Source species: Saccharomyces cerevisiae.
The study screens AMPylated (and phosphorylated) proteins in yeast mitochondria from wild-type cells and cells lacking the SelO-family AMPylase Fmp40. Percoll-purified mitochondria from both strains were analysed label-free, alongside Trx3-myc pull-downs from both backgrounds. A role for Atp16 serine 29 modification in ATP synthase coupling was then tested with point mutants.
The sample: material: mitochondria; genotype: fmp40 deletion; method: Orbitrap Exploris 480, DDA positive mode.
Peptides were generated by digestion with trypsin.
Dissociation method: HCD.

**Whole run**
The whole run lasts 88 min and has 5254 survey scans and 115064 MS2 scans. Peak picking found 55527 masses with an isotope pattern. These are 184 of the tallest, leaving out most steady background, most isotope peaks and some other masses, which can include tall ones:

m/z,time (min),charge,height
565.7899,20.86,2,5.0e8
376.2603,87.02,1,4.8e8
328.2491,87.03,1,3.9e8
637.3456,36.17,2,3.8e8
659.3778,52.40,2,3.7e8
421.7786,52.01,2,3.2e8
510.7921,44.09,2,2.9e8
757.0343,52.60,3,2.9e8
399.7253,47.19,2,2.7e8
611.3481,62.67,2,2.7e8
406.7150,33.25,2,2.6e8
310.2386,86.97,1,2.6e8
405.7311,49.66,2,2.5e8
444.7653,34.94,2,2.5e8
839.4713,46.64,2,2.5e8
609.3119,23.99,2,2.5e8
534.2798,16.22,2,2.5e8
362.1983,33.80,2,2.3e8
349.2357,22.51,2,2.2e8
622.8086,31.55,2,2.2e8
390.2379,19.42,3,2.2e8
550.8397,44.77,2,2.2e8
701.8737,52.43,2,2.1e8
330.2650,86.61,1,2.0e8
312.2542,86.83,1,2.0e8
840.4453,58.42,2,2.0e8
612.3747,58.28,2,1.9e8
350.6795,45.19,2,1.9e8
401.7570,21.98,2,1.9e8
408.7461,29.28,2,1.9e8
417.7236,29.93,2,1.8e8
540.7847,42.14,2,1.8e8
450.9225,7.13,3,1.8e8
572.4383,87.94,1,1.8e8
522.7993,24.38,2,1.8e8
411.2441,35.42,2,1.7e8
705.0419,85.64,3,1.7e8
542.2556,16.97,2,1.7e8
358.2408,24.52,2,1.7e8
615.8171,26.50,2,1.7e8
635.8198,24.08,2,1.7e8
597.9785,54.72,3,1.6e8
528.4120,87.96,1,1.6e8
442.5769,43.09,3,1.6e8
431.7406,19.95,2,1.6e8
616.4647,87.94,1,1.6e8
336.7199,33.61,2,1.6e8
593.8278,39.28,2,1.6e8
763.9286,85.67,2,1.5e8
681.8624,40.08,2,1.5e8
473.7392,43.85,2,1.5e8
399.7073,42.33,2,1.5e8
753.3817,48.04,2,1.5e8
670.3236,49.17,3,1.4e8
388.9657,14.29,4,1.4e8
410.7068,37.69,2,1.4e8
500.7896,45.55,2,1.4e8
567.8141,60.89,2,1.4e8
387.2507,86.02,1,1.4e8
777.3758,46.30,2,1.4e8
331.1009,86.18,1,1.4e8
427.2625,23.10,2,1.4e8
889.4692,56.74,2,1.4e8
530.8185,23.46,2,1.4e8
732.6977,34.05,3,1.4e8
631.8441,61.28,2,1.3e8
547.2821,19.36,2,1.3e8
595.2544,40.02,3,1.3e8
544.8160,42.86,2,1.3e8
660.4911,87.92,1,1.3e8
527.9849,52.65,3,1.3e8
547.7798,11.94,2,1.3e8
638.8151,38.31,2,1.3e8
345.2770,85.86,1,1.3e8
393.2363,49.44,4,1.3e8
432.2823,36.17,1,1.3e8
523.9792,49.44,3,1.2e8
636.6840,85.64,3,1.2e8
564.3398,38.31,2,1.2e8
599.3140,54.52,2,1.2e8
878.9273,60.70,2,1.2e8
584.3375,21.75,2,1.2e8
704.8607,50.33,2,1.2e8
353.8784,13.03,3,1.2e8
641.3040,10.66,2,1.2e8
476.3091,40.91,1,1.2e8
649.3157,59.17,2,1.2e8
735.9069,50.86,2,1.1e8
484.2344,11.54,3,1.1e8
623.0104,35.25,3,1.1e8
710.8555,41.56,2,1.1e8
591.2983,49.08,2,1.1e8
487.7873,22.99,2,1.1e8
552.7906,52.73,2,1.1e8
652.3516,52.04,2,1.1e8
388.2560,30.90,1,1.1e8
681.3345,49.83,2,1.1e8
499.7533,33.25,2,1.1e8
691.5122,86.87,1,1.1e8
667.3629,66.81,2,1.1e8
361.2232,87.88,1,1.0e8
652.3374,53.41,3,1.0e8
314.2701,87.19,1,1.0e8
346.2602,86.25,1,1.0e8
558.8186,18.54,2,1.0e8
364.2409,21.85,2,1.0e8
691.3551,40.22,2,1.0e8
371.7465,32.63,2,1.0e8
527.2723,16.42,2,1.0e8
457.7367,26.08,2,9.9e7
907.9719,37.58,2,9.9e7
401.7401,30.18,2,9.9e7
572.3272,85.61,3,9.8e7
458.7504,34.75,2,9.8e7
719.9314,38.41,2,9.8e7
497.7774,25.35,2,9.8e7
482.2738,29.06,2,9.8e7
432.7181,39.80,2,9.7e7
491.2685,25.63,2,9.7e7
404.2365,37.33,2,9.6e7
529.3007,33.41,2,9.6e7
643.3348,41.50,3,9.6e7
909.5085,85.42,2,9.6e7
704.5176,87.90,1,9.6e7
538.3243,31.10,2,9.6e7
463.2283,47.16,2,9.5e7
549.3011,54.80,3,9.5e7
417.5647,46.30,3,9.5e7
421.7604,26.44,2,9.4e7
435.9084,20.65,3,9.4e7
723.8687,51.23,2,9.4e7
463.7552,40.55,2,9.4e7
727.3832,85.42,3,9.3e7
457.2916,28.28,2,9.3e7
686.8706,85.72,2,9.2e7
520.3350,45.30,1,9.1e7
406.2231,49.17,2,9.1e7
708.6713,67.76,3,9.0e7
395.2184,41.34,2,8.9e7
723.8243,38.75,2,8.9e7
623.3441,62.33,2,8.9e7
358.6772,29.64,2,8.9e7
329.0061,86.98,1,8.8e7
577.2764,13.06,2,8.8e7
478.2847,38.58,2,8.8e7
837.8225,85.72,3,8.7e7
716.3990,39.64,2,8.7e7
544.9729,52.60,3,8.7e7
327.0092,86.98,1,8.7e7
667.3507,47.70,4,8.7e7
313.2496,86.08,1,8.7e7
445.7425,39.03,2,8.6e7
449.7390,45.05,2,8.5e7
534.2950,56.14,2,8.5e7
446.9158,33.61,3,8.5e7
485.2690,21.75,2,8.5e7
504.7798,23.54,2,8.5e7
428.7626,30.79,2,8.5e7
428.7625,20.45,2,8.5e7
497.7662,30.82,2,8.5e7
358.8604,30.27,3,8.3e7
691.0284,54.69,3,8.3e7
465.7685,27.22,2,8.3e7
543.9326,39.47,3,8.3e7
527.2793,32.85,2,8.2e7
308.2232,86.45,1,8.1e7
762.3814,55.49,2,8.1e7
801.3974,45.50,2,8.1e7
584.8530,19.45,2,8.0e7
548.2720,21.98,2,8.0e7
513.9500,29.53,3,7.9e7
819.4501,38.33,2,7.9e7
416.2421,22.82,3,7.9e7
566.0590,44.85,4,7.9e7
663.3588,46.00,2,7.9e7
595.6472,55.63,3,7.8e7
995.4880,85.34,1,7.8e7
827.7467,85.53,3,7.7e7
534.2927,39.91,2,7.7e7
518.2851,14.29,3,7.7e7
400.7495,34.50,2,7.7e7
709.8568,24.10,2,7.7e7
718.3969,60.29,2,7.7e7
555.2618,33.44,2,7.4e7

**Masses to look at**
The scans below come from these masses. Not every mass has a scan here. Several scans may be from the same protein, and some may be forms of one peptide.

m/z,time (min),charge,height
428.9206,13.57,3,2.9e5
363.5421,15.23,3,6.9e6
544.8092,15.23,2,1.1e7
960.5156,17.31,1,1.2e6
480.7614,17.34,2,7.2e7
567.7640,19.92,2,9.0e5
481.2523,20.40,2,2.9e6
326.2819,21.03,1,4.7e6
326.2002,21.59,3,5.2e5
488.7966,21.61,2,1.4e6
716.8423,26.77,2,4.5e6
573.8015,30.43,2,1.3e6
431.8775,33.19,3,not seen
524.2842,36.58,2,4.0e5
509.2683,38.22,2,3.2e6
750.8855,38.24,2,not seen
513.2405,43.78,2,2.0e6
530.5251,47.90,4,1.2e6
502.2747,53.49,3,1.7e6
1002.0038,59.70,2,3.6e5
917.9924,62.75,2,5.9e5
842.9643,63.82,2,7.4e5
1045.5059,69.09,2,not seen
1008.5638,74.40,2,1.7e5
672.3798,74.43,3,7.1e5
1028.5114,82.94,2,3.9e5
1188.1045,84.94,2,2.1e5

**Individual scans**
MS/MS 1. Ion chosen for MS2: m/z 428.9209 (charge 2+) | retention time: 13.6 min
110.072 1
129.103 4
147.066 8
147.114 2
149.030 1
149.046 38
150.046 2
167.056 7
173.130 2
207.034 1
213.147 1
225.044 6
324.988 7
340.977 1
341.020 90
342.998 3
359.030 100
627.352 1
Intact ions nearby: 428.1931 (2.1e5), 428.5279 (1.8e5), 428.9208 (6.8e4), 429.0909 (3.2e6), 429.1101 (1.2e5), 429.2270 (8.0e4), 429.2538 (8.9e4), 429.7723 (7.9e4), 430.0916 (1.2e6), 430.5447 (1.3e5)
Matches: unassigned

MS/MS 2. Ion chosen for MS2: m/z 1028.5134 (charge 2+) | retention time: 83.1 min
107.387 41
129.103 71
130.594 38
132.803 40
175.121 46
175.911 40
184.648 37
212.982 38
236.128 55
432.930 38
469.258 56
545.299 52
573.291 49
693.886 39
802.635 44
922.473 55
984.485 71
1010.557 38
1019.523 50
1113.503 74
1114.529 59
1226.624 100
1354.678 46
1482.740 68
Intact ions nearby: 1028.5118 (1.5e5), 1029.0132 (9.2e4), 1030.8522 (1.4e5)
Matches: {"LSDKEQQLEAELSDFFR with an M+1 precursor": "very likely, 90%"}
Protein: Small ribosomal subunit protein uS2m (MRP4, P32902)
Assigned peaks:
mz,ion
175.121,y1+
469.258,y3+
545.299,a5+
573.291,b5+
984.485,y8+
1226.624,y10+
1354.678,y11+
1482.740,y12+

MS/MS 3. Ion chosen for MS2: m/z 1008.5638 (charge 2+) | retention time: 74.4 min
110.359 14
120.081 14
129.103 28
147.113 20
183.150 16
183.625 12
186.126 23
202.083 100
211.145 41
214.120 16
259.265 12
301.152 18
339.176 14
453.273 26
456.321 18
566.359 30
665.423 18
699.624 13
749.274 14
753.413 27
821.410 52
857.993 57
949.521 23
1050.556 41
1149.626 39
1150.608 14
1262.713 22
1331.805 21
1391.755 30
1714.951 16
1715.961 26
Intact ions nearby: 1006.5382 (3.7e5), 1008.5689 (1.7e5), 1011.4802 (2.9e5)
Matches: {"SNVPLIELVTKPDFSDIK with an M+1 precursor": "very likely, 90%"}
Protein: Glutamyl-tRNA(Gln) amidotransferase subunit B, mitochondrial (PET112, P33893)
Assigned peaks:
mz,ion
120.081,imm(F)
129.103,y1-H2O+
147.113,y1+
183.150,PL-CO internal
186.126,NV-CO internal
202.083,b2+
211.145,PL internal
214.120,NV internal
301.152,b3+
453.273,PLIE internal
566.359,PLIEL internal
753.413,b7+
821.410,y7+
857.993,y15++
949.521,y8+
1050.556,y9+
1149.626,y10+
1262.713,y11+
1391.755,y12+
1714.951,y15+
1715.961,y15+ 13C

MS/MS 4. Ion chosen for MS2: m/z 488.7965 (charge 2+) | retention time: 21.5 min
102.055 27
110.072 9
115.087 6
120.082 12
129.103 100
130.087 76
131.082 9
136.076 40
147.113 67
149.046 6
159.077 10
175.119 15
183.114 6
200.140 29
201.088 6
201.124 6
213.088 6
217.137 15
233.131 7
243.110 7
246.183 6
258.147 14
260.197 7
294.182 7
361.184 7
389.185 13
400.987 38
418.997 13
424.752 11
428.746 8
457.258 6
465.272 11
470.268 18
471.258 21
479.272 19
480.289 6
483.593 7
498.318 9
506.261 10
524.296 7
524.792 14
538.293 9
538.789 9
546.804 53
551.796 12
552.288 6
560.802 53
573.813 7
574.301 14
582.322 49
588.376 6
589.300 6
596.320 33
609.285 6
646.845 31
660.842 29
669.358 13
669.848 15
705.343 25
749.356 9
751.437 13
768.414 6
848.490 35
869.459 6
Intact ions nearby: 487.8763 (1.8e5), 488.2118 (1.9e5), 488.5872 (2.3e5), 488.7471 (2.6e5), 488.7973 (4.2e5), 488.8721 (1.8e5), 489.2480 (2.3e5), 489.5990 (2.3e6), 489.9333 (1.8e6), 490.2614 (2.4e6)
Matches: {"KPYQLSLK": "near certain, 99%"}
Protein: Glutamyl-tRNA(Gln) amidotransferase subunit B, mitochondrial (PET112, P33893)
Assigned peaks:
mz,ion
129.103,y1-H2O+
130.087,y1-NH3+
136.076,imm(Y)
147.113,y1+
260.197,y2+
389.185,PYQ internal
424.752,y7++
480.289,p-NH3++
588.376,y5+
589.300,PYQLS internal
751.437,y6+
848.490,y7+

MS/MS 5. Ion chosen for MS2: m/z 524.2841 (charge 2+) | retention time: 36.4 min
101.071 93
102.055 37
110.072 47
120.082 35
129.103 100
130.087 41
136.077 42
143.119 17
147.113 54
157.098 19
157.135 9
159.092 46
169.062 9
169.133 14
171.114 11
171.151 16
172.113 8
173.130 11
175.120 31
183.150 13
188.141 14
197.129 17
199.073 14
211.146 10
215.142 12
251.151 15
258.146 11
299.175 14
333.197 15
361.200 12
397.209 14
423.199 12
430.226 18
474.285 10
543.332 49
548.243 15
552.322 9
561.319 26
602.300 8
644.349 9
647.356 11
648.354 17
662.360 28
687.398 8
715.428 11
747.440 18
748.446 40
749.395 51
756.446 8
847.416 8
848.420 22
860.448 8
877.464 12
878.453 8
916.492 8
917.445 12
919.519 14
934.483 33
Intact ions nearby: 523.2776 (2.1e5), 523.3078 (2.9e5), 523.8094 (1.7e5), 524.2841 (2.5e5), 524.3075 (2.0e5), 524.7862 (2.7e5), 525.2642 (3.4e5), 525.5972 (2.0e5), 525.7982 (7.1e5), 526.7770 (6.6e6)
Matches: {"LGQSTSLWR": "near certain, 99%"}
Protein: Small ribosomal subunit protein uS2m (MRP4, P32902)
Assigned peaks:
mz,ion
101.071,imm(Q)
143.119,a2+
159.092,imm(W)
171.114,b2+
175.120,y1+
299.175,b3+
361.200,y2+
430.226,y7-H2O++
474.285,y3+
561.319,y4+
644.349,y5-H2O+
662.360,y5+
749.395,y6+
877.464,y7+
917.445,y8-NH3+
934.483,y8+

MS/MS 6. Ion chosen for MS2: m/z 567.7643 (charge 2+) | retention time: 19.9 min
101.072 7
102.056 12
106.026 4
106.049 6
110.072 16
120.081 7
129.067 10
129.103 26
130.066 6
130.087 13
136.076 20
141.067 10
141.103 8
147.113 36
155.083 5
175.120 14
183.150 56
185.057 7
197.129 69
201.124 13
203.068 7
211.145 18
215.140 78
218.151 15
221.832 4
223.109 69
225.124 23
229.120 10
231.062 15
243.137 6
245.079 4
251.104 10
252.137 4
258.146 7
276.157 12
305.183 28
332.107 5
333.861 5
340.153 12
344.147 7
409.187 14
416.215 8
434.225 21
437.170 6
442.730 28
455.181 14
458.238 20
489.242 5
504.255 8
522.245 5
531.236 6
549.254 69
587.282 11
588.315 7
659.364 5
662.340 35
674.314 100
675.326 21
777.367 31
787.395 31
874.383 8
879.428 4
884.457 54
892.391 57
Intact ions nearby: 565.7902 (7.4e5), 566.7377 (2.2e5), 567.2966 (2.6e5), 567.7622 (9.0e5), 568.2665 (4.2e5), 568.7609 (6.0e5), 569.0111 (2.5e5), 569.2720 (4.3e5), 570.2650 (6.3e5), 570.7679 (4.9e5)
Matches: {"ELDDIDESAK": "near certain, 99%"}
Protein: Glutamyl-tRNA(Gln) amidotransferase subunit B, mitochondrial (PET112, P33893)
Assigned peaks:
mz,ion
102.056,a1+
129.103,y1-H2O+
130.087,y1-NH3+
147.113,y1+
201.124,y2-NH3+
215.140,a2+
218.151,y2+
225.124,b2-H2O+
243.137,b2+
305.183,y3+
340.153,b3-H2O+
344.147,LDD internal
416.215,y4-H2O+
434.225,y4+
455.181,b4-H2O+
531.236,y5-H2O+
549.254,y5+
662.340,y6+
777.367,y7+
874.383,y8-H2O+
892.391,y8+

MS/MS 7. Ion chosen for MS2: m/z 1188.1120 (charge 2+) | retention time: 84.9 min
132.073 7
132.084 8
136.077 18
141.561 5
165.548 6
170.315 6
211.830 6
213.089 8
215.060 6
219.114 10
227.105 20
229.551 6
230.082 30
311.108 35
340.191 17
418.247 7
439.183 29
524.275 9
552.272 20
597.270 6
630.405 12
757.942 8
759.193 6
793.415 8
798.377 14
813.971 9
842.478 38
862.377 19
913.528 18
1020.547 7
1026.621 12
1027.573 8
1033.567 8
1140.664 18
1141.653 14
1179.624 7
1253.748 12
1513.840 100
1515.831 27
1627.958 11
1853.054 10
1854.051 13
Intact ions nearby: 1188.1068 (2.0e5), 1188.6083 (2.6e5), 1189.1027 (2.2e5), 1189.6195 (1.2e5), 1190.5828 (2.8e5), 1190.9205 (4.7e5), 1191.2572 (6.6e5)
Matches: {"YM[Oxidation]PDPELPYINLAPDVISGVR": "very likely, 90%"}
Protein: Glutamyl-tRNA(Gln) amidotransferase subunit B, mitochondrial (PET112, P33893)
Assigned peaks:
mz,ion
136.077,imm(Y)
311.108,b2+
340.191,PEL internal
418.247,y4+
439.183,PDPE internal
552.272,PDPEL internal
630.405,y6+
798.377,b7-CH4SO+
813.971,y15++
842.478,y8+
862.377,b7+
913.528,y9+
1026.621,y10+
1140.664,y11+
1253.748,y12+
1513.840,y14+
1853.054,y17+
1854.051,y17+ 13C

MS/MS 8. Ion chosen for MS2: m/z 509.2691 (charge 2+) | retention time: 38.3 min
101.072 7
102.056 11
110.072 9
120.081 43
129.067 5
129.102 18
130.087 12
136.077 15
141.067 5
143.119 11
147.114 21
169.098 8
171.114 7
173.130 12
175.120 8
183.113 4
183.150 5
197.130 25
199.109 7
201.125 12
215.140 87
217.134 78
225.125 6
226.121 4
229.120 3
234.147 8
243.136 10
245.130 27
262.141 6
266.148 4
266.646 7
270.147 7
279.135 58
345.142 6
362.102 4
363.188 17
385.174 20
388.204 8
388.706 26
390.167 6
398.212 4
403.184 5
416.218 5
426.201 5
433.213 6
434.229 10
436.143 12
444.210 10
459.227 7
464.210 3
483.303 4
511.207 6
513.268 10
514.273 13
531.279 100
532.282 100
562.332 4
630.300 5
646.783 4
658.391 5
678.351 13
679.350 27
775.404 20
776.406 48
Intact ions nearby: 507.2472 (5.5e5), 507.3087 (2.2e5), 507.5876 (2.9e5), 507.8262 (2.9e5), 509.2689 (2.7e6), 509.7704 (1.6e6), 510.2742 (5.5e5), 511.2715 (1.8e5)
Matches: {"ELPFPATDK": "near certain, 99%"}
Protein: Protein FMP52, mitochondrial (FMP52, P40008)
Assigned peaks:
mz,ion
102.056,a1+
120.081,imm(F)
129.102,y1-H2O+
130.087,y1-NH3+
147.114,y1+
215.140,a2+
225.125,b2-H2O+
243.136,b2+
262.141,y2+
266.148,y5++
270.147,PAT internal
363.188,y3+
385.174,PATD internal
388.204,y7++
416.218,y4-H2O+
434.229,y4+
513.268,y5-H2O+
514.273,PFPAT internal
531.279,y5+
678.351,y6+
775.404,y7+

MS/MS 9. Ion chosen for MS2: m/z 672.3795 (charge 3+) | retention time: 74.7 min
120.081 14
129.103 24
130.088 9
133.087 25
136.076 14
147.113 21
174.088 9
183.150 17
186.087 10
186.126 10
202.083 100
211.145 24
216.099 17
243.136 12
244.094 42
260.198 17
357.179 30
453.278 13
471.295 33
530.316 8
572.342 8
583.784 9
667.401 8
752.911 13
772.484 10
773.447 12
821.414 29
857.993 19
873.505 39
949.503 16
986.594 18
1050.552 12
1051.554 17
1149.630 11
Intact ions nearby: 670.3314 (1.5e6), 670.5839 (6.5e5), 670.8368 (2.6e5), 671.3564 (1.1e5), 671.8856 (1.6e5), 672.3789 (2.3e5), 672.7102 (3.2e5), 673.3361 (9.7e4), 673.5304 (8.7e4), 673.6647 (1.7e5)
Matches: {"SNVPLIELVTKPDFSDIK": "near certain, 99%"}
Protein: Glutamyl-tRNA(Gln) amidotransferase subunit B, mitochondrial (PET112, P33893)
Assigned peaks:
mz,ion
120.081,imm(F)
129.103,y1-H2O+
130.088,y1-NH3+
147.113,y1+
174.088,a2+
183.150,PL-CO internal
202.083,b2+
211.145,PL internal
243.136,IE internal
260.198,y2+
821.414,y7+
857.993,y15++
949.503,y8+
1050.552,y9+
1149.630,y10+

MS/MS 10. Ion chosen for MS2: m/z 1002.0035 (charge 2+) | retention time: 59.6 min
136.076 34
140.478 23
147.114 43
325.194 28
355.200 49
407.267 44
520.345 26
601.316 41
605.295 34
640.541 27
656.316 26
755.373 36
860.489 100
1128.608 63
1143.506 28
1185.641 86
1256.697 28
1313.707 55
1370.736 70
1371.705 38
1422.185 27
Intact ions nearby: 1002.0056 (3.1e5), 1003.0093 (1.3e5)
Matches: {"YSDGPLGGAGPGNPQDIFIK": "very likely, 90%"}
Protein: F(1)-ATPase inhibitor STF1, mitochondrial (STF1, P01098)
Assigned peaks:
mz,ion
136.076,imm(Y)
147.114,y1+
407.267,y3+
520.345,y4+
860.489,y7+
1128.608,y10+
1143.506,b13+
1185.641,y11+
1313.707,y13+

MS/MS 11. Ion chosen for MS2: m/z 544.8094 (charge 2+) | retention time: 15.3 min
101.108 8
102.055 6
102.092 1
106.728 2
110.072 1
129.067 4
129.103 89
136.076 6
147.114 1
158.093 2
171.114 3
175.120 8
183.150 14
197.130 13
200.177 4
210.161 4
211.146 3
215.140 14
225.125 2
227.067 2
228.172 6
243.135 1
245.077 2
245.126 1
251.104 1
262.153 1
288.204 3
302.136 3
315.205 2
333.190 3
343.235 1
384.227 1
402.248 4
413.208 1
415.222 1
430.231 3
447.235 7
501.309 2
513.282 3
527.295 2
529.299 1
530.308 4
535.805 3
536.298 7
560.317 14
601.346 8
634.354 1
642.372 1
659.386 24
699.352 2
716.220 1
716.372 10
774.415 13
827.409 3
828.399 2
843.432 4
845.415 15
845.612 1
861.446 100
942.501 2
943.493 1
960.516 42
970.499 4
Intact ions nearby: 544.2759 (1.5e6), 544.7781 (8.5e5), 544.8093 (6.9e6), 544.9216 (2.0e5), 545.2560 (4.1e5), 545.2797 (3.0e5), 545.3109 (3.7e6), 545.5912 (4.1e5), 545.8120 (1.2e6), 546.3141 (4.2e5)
Matches: {"KVSDVLNASR": "near certain, 99%"}
Protein: ATP synthase subunit 4, mitochondrial (ATP4, P05626)
Assigned peaks:
mz,ion
101.108,a1+
158.093,y1-NH3+
175.120,y1+
200.177,a2+
210.161,b2-H2O+
211.146,b2-NH3+
228.172,b2+
245.126,y2-NH3+
262.153,y2+
302.136,VSD internal
315.205,b3+
333.190,y3+
413.208,b4-NH3+
415.222,SDVL internal
430.231,b4+
447.235,y4+
501.309,a5+
529.299,b5+
535.805,p-H2O++
536.298,p-NH3++
560.317,y5+
659.386,y6+
774.415,y7+
843.432,y8-H2O+
861.446,y8+
942.501,y9-H2O+
943.493,y9-NH3+
960.516,y9+
Probable co-eluting peptide: EIEDAQNIR [z=2] - b2+ 243.135, y2+ 288.204, y3+ 402.248, y4+ 530.308, y5+ 601.346, y6+ 716.372, y7+ 845.415

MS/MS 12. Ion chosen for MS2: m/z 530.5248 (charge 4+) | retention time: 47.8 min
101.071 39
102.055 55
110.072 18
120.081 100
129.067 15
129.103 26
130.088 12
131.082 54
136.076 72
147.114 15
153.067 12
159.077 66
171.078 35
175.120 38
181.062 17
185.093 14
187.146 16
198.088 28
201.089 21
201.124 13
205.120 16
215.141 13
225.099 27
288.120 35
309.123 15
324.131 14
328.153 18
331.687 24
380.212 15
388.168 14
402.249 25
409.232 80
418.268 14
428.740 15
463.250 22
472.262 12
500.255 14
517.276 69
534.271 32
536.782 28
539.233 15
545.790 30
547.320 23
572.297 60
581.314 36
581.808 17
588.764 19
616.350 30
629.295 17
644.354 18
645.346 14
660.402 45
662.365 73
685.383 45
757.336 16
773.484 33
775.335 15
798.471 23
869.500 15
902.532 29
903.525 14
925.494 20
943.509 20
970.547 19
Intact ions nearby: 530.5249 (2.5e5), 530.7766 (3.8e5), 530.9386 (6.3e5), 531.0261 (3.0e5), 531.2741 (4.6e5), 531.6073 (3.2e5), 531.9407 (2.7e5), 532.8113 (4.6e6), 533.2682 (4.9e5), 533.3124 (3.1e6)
Matches: {"SHYTETDKDVITLVDLNR": "very likely, 90%"}
Protein: Glutamyl-tRNA(Gln) amidotransferase subunit B, mitochondrial (PET112, P33893)
Assigned peaks:
mz,ion
102.055,imm(E)
110.072,imm(H)
136.076,imm(Y)
175.120,y1+
225.099,b2+
388.168,b3+
402.249,y3+
500.255,y4-NH3+
517.276,y4+
539.233,b9++
588.764,b10++
616.350,y5+
Probable co-eluting peptide: TGTETMTALLYPHR [z=3] - b2+ 159.077, y3+ 409.232, y4+ 572.297, y5+ 685.383, y6+ 798.471, y7+ 869.500

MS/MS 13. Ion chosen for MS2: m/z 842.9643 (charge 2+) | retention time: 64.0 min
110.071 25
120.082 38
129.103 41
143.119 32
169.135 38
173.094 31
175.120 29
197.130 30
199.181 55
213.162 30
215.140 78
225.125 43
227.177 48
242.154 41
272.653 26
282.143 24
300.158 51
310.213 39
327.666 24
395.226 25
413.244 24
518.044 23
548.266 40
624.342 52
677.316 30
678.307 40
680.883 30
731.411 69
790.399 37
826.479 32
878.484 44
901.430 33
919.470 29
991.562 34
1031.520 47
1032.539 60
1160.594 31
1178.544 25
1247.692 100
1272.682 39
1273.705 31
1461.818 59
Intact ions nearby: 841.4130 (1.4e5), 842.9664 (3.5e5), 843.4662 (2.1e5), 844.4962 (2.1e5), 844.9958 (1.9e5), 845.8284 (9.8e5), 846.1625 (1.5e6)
Matches: {"EIGILQLQIEQDTGK": "very likely, 90%"}
Protein: Glutamyl-tRNA(Gln) amidotransferase subunit B, mitochondrial (PET112, P33893)
Assigned peaks:
mz,ion
129.103,y1-H2O+
215.140,a2+
225.125,b2-H2O+
282.143,b3-H2O+
300.158,b3+
395.226,b4-H2O+
413.244,b4+
548.266,y5+
677.316,y6+
790.399,y7+
878.484,b8-NH3+
901.430,y8-NH3+
1031.520,y9+
1247.692,b11-H2O+
1272.682,y11+

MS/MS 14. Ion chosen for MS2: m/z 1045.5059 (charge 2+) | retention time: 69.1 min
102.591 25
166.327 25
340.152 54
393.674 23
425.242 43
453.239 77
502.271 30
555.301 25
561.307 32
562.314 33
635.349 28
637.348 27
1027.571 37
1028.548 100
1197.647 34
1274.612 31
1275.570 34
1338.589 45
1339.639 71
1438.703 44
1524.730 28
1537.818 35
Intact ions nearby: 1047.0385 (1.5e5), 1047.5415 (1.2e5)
Matches: {"[Gln->pyro-Glu]-QVELISVGDTSSLM[Oxidation]EPETR": "toss-up, 60%"}
Protein: Glutamyl-tRNA(Gln) amidotransferase subunit B, mitochondrial (PET112, P33893), if the peptide is right
Assigned peaks:
mz,ion
340.152,b3+
425.242,a4+
453.239,b4+
502.271,y4+
635.349,b6-H2O+
1338.589,y12+

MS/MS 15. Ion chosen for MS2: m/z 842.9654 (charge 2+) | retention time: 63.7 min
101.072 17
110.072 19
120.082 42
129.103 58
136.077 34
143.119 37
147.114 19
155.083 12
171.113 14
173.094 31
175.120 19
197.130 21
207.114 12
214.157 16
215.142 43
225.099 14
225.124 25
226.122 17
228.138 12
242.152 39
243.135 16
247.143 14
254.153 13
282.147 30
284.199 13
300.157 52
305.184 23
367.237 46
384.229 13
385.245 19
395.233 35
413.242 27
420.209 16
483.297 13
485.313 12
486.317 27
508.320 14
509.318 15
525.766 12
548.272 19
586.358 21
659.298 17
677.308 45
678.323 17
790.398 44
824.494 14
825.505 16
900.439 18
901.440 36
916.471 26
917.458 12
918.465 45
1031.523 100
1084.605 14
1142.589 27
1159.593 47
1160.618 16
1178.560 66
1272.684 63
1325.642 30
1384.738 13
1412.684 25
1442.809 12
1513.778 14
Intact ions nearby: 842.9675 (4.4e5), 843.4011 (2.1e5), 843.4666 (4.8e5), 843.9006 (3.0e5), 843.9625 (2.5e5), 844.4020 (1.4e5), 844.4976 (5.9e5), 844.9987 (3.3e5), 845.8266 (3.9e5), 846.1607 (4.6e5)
The same precursor as scan 13 and at about the same time. Recurring here: that scan's b3+, b4+, y5+, y6+, y7+, y9+ and y11+.
Matches: {"EIGILQLQIEQDTGK": "near certain, 99%"}
Protein: Glutamyl-tRNA(Gln) amidotransferase subunit B, mitochondrial (PET112, P33893)
Assigned peaks:
mz,ion
101.072,imm(Q)
129.103,y1-H2O+
143.119,IG-CO internal
147.114,y1+
171.113,IG internal
214.157,LQ-CO internal
215.142,a2+
225.124,b2-H2O+
242.152,LQ internal
243.135,b2+
282.147,b3-H2O+
284.199,IGI internal
300.157,b3+
305.184,y3+
385.245,a4+
395.233,b4-H2O+
413.242,b4+
420.209,y4+
483.297,LQLQ internal
508.320,b5-H2O+
548.272,y5+
659.298,y6-H2O+
677.308,y6+
790.398,y7+
900.439,y8-H2O+
901.440,y8-NH3+
918.465,y8+
1031.523,y9+
1142.589,y10-NH3+
1159.593,y10+
1272.684,y11+
1442.809,y13+

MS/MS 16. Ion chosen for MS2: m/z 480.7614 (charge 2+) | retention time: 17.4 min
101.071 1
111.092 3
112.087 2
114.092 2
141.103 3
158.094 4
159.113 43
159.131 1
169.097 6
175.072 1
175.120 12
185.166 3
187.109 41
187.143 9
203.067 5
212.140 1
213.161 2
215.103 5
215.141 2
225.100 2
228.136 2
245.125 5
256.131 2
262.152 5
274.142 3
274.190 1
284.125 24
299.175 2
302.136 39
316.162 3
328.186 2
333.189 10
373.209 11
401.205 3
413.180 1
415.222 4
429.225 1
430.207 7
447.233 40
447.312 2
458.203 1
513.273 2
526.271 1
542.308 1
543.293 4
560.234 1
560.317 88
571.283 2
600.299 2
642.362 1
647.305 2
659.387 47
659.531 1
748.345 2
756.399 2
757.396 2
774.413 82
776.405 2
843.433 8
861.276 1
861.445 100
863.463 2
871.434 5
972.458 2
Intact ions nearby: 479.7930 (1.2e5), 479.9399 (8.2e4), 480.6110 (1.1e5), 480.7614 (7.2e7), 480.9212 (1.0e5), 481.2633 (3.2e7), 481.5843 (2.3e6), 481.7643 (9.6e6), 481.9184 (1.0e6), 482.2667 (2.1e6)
Relative to scan 11, the neutral mass is about 128.10 Da lighter. Recurring here: that scan's y1+, y2+, y3+, y4+, y5+, y6+, y7+ and y8+. Moved by the same mass: scan 11's b3+ to 187.109 (b2+ here), b4+ to 302.136 (b3+ here), b5+ to 401.205 (b4+ here).
Matches: {"VSDVLNASR": "near certain, 99%"}
Protein: ATP synthase subunit 4, mitochondrial (ATP4, P05626)
Assigned peaks:
mz,ion
112.087,imm(R-NH3)
158.094,y1-NH3+
159.113,a2+
169.097,b2-H2O+
175.072,SD-CO internal
175.120,y1+
185.166,VL-CO internal
187.109,b2+
203.067,SD internal
213.161,VL internal
215.103,DV internal
228.136,LN internal
245.125,y2-NH3+
262.152,y2+
274.142,a3+
284.125,b3-H2O+
299.175,LNA internal
302.136,b3+
316.162,y3-NH3+
328.186,DVL internal
333.189,y3+
373.209,a4+
401.205,b4+
415.222,SDVL internal
429.225,y4-H2O+
430.207,y4-NH3+
447.233,y4+
542.308,y5-H2O+
543.293,y5-NH3+
560.317,y5+
642.362,y6-NH3+
659.387,y6+
756.399,y7-H2O+
774.413,y7+
843.433,y8-H2O+
861.445,y8+

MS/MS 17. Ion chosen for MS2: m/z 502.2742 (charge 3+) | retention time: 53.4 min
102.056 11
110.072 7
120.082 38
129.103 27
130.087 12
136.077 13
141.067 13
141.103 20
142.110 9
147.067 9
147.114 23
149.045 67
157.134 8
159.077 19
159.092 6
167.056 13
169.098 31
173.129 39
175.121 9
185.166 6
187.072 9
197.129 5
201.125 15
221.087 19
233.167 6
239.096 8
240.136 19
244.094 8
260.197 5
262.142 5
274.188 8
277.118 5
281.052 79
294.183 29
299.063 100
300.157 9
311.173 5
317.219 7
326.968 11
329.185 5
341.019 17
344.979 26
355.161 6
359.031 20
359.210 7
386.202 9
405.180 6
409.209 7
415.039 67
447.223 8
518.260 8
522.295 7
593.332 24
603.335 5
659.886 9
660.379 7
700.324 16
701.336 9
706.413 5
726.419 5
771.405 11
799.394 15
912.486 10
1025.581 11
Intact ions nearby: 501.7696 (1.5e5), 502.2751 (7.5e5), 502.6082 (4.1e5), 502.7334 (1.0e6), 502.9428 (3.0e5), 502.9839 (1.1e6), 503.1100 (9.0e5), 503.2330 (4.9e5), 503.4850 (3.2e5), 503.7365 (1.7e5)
Matches: {"GEIERDVIALDFK": "near certain, 99%"}
Protein: Protein FMP52, mitochondrial (FMP52, P40008)
Assigned peaks:
mz,ion
102.056,imm(E)
120.082,imm(F)
129.103,y1-H2O+
130.087,y1-NH3+
147.114,y1+
159.077,a2+
187.072,b2+
294.183,y2+
300.157,b3+
409.209,y3+
447.223,ALDF internal
522.295,y4+
593.332,y5+
603.335,y10++
700.324,b6+
706.413,y6+
771.405,a7+
799.394,b7+
912.486,b8+

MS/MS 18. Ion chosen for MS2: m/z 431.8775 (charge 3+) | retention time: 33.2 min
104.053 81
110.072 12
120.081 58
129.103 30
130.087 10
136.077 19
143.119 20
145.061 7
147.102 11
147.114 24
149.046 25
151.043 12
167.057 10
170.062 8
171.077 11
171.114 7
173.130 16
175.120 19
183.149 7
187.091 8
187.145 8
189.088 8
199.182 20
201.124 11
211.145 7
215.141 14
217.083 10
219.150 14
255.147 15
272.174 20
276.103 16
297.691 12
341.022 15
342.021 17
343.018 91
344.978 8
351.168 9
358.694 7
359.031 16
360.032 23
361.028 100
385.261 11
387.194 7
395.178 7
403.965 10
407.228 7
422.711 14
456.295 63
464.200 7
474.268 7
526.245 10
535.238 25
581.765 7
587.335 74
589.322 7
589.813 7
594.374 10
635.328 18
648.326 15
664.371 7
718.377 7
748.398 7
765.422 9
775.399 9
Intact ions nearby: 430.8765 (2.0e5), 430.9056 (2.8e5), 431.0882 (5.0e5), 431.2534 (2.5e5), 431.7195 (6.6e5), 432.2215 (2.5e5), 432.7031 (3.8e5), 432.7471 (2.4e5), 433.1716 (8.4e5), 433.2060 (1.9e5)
Matches: not identified

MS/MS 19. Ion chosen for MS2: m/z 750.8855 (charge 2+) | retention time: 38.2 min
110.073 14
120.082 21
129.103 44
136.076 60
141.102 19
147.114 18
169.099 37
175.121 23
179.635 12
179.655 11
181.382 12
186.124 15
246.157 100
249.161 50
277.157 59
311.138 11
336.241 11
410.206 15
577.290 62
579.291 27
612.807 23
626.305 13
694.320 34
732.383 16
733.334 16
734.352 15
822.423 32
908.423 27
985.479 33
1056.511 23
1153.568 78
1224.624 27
Matches: {"YLAPAYKDFADAR": "very likely, 90%"}
Protein: ATP synthase subunit 4, mitochondrial (ATP4, P05626)
Assigned peaks:
mz,ion
120.082,imm(F)
136.076,imm(Y)
141.102,AP-CO internal
169.099,AP internal
175.121,y1+
246.157,y2+
249.161,a2+
277.157,b2+
577.290,y10++
579.291,y5+
612.807,y11++
694.320,y6+
822.423,y7+
985.479,y8+
1056.511,y9+
1153.568,y10+
1224.624,y11+

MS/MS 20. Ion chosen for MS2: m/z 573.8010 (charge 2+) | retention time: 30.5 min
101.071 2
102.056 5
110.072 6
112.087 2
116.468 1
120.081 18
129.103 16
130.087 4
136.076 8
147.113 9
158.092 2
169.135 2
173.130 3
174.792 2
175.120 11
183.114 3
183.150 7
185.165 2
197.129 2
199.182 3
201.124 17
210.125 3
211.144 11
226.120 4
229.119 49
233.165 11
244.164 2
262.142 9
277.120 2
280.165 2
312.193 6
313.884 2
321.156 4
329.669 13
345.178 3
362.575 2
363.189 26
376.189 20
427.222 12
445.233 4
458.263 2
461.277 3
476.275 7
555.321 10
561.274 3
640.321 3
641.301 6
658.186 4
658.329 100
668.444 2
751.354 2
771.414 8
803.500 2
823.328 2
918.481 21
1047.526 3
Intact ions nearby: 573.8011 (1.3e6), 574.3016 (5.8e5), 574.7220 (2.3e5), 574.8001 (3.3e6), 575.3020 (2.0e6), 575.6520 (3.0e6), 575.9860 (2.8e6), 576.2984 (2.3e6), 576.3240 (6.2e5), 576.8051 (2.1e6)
Matches: {"VEFIPQSGNR": "near certain, 99%"}
Protein: Cysteine--tRNA ligase (YNL247W, P53852)
Assigned peaks:
mz,ion
101.071,imm(Q)
102.056,imm(E)
112.087,imm(R-NH3)
120.081,imm(F)
158.092,y1-NH3+
175.120,y1+
183.150,IP-CO internal
201.124,a2+
211.144,IP internal
226.120,PQ internal
229.119,b2+
277.120,EF internal
321.156,y6-NH3++
329.669,y6++
376.189,b3+
561.274,y5+
640.321,y6-H2O+
641.301,y6-NH3+
658.329,y6+
771.414,y7+
918.481,y8+
1047.526,y9+

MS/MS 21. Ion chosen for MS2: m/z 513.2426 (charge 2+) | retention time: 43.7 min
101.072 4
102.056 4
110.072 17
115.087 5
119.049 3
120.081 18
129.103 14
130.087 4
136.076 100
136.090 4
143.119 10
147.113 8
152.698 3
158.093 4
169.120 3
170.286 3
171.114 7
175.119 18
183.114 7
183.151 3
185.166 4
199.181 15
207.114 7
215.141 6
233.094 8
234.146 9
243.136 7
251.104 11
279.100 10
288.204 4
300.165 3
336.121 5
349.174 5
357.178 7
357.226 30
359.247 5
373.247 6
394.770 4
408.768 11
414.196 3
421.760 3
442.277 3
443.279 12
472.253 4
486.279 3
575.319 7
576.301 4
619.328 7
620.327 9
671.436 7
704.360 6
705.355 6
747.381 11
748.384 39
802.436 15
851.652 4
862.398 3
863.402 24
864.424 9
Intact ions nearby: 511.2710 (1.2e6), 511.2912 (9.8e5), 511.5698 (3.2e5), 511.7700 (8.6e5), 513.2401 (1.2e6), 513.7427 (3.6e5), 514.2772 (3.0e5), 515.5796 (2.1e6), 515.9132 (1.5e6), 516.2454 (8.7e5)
Matches: {"YENEMALR": "likely, 70%"}
Assigned peaks:
mz,ion
102.056,imm(E)
136.076,imm(Y)
158.093,y1-NH3+
175.119,y1+
288.204,y2+
359.247,y3+
619.328,y5+
862.398,y7+

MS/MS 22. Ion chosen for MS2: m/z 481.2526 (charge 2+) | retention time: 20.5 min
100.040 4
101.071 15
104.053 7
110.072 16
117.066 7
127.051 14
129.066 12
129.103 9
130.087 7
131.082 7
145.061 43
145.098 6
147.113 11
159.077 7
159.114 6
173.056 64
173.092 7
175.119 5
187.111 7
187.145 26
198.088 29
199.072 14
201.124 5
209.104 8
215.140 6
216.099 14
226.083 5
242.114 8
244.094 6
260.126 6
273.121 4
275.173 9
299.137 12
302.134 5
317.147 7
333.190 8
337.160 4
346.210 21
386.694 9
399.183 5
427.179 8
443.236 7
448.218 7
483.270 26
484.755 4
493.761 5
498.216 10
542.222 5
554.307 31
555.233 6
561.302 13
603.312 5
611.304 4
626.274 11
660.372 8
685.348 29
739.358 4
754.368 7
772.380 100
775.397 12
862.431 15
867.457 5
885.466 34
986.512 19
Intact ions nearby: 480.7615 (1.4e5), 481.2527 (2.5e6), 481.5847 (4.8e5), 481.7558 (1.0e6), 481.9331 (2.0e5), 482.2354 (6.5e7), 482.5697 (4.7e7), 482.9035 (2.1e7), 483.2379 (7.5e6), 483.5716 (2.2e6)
Against scan 16, the neutral mass is about 0.98 Da heavier. Recurring here: scan 16's b2+, b3+, y1+ and y3+. Shifted by that mass: that scan's y4+ to 448.218, y5+ to 561.302, y6+ to 660.372, y7+ to 775.397, y8+ to 862.431.
Matches: {"VSDVLN[Deamidated]ASR": "very likely, 90%"}
Protein: ATP synthase subunit 4, mitochondrial (ATP4, P05626)
Assigned peaks:
mz,ion
159.114,a2+
175.119,y1+
187.111,b2+
216.099,y4-NH3++
302.134,b3+
333.190,y3+
448.218,y4+
561.302,y5+
611.304,b6-H2O+
660.372,y6+
775.397,y7+
862.431,y8+

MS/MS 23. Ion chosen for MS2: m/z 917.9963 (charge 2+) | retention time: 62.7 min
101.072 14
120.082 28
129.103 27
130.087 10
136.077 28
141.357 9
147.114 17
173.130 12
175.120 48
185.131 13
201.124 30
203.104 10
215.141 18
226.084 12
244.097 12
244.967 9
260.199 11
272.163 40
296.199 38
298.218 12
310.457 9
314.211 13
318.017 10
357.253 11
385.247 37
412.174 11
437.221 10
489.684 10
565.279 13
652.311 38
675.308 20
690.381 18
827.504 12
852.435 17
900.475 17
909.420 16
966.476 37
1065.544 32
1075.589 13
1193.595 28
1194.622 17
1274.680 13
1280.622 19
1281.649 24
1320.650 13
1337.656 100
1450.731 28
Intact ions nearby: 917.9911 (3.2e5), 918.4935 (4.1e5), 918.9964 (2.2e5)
Matches: {"LSLALGSQVNSISQFDR": "very likely, 90%"}
Protein: Glutamyl-tRNA(Gln) amidotransferase subunit B, mitochondrial (PET112, P33893)
Assigned peaks:
mz,ion
101.072,imm(Q)
120.082,imm(F)
173.130,a2+
175.120,y1+
185.131,LA internal
201.124,b2+
272.163,SLA internal
296.199,b3-H2O+
298.218,LAL internal
314.211,b3+
357.253,a4+
385.247,b4+
437.221,y3+
565.279,y4+
652.311,y5+
852.435,y7+
966.476,y8+
1065.544,y9+
1193.595,y10+
1280.622,y11+
1320.650,y12-NH3+
1337.656,y12+
1450.731,y13+

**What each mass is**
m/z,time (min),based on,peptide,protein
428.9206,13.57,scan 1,unknown,-
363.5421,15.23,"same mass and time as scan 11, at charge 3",KVSDVLNASR,ATP4
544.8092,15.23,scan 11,KVSDVLNASR,ATP4
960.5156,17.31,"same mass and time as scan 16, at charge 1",VSDVLNASR,ATP4
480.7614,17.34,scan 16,VSDVLNASR,ATP4
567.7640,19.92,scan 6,ELDDIDESAK,PET112
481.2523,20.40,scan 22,VSDVLN[Deamidated]ASR,ATP4
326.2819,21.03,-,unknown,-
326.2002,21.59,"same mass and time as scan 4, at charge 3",KPYQLSLK,PET112
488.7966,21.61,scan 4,KPYQLSLK,PET112
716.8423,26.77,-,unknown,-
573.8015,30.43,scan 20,VEFIPQSGNR,YNL247W
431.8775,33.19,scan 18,unknown,-
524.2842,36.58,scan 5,LGQSTSLWR,MRP4
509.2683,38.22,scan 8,ELPFPATDK,FMP52
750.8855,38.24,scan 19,YLAPAYKDFADAR,ATP4
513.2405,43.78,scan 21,YENEMALR (uncertain),-
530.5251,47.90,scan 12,SHYTETDKDVITLVDLNR,PET112
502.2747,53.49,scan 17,GEIERDVIALDFK,FMP52
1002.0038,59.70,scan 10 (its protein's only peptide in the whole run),YSDGPLGGAGPGNPQDIFIK,STF1 (rests on one peptide)
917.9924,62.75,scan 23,LSLALGSQVNSISQFDR,PET112
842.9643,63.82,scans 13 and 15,EIGILQLQIEQDTGK,PET112
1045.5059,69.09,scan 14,[Gln->pyro-Glu]-QVELISVGDTSSLM[Oxidation]EPETR (uncertain),"PET112, if the peptide is right"
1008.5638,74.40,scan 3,SNVPLIELVTKPDFSDIK with an M+1 precursor,PET112
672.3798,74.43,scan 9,SNVPLIELVTKPDFSDIK,PET112
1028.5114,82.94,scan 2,LSDKEQQLEAELSDFFR with an M+1 precursor,MRP4
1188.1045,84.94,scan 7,YM[Oxidation]PDPELPYINLAPDVISGVR,PET112

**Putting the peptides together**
- Scans 2 and 5: 2 peptides of Small ribosomal subunit protein uS2m (MRP4, P32902). These scans cover residues 82-98 and 195-203 of its 394 residues.
- Scans 3, 4, 6, 7, 9, 12, 13, 15 and 23: 7 peptides of Glutamyl-tRNA(Gln) amidotransferase subunit B, mitochondrial (PET112, P33893). These scans cover residues 89-105, 137-197, 300-320 and 337-344 of its 541 residues. Scan 14 may belong here too.
- Scans 8 and 17: 2 peptides of Protein FMP52, mitochondrial (FMP52, P40008). These scans cover residues 36-44 and 130-142 of its 231 residues.
- Scans 11, 16, 19 and 22: 3 peptides of ATP synthase subunit 4, mitochondrial (ATP4, P05626). These scans cover residues 107-119 and 122-131 of its 244 residues.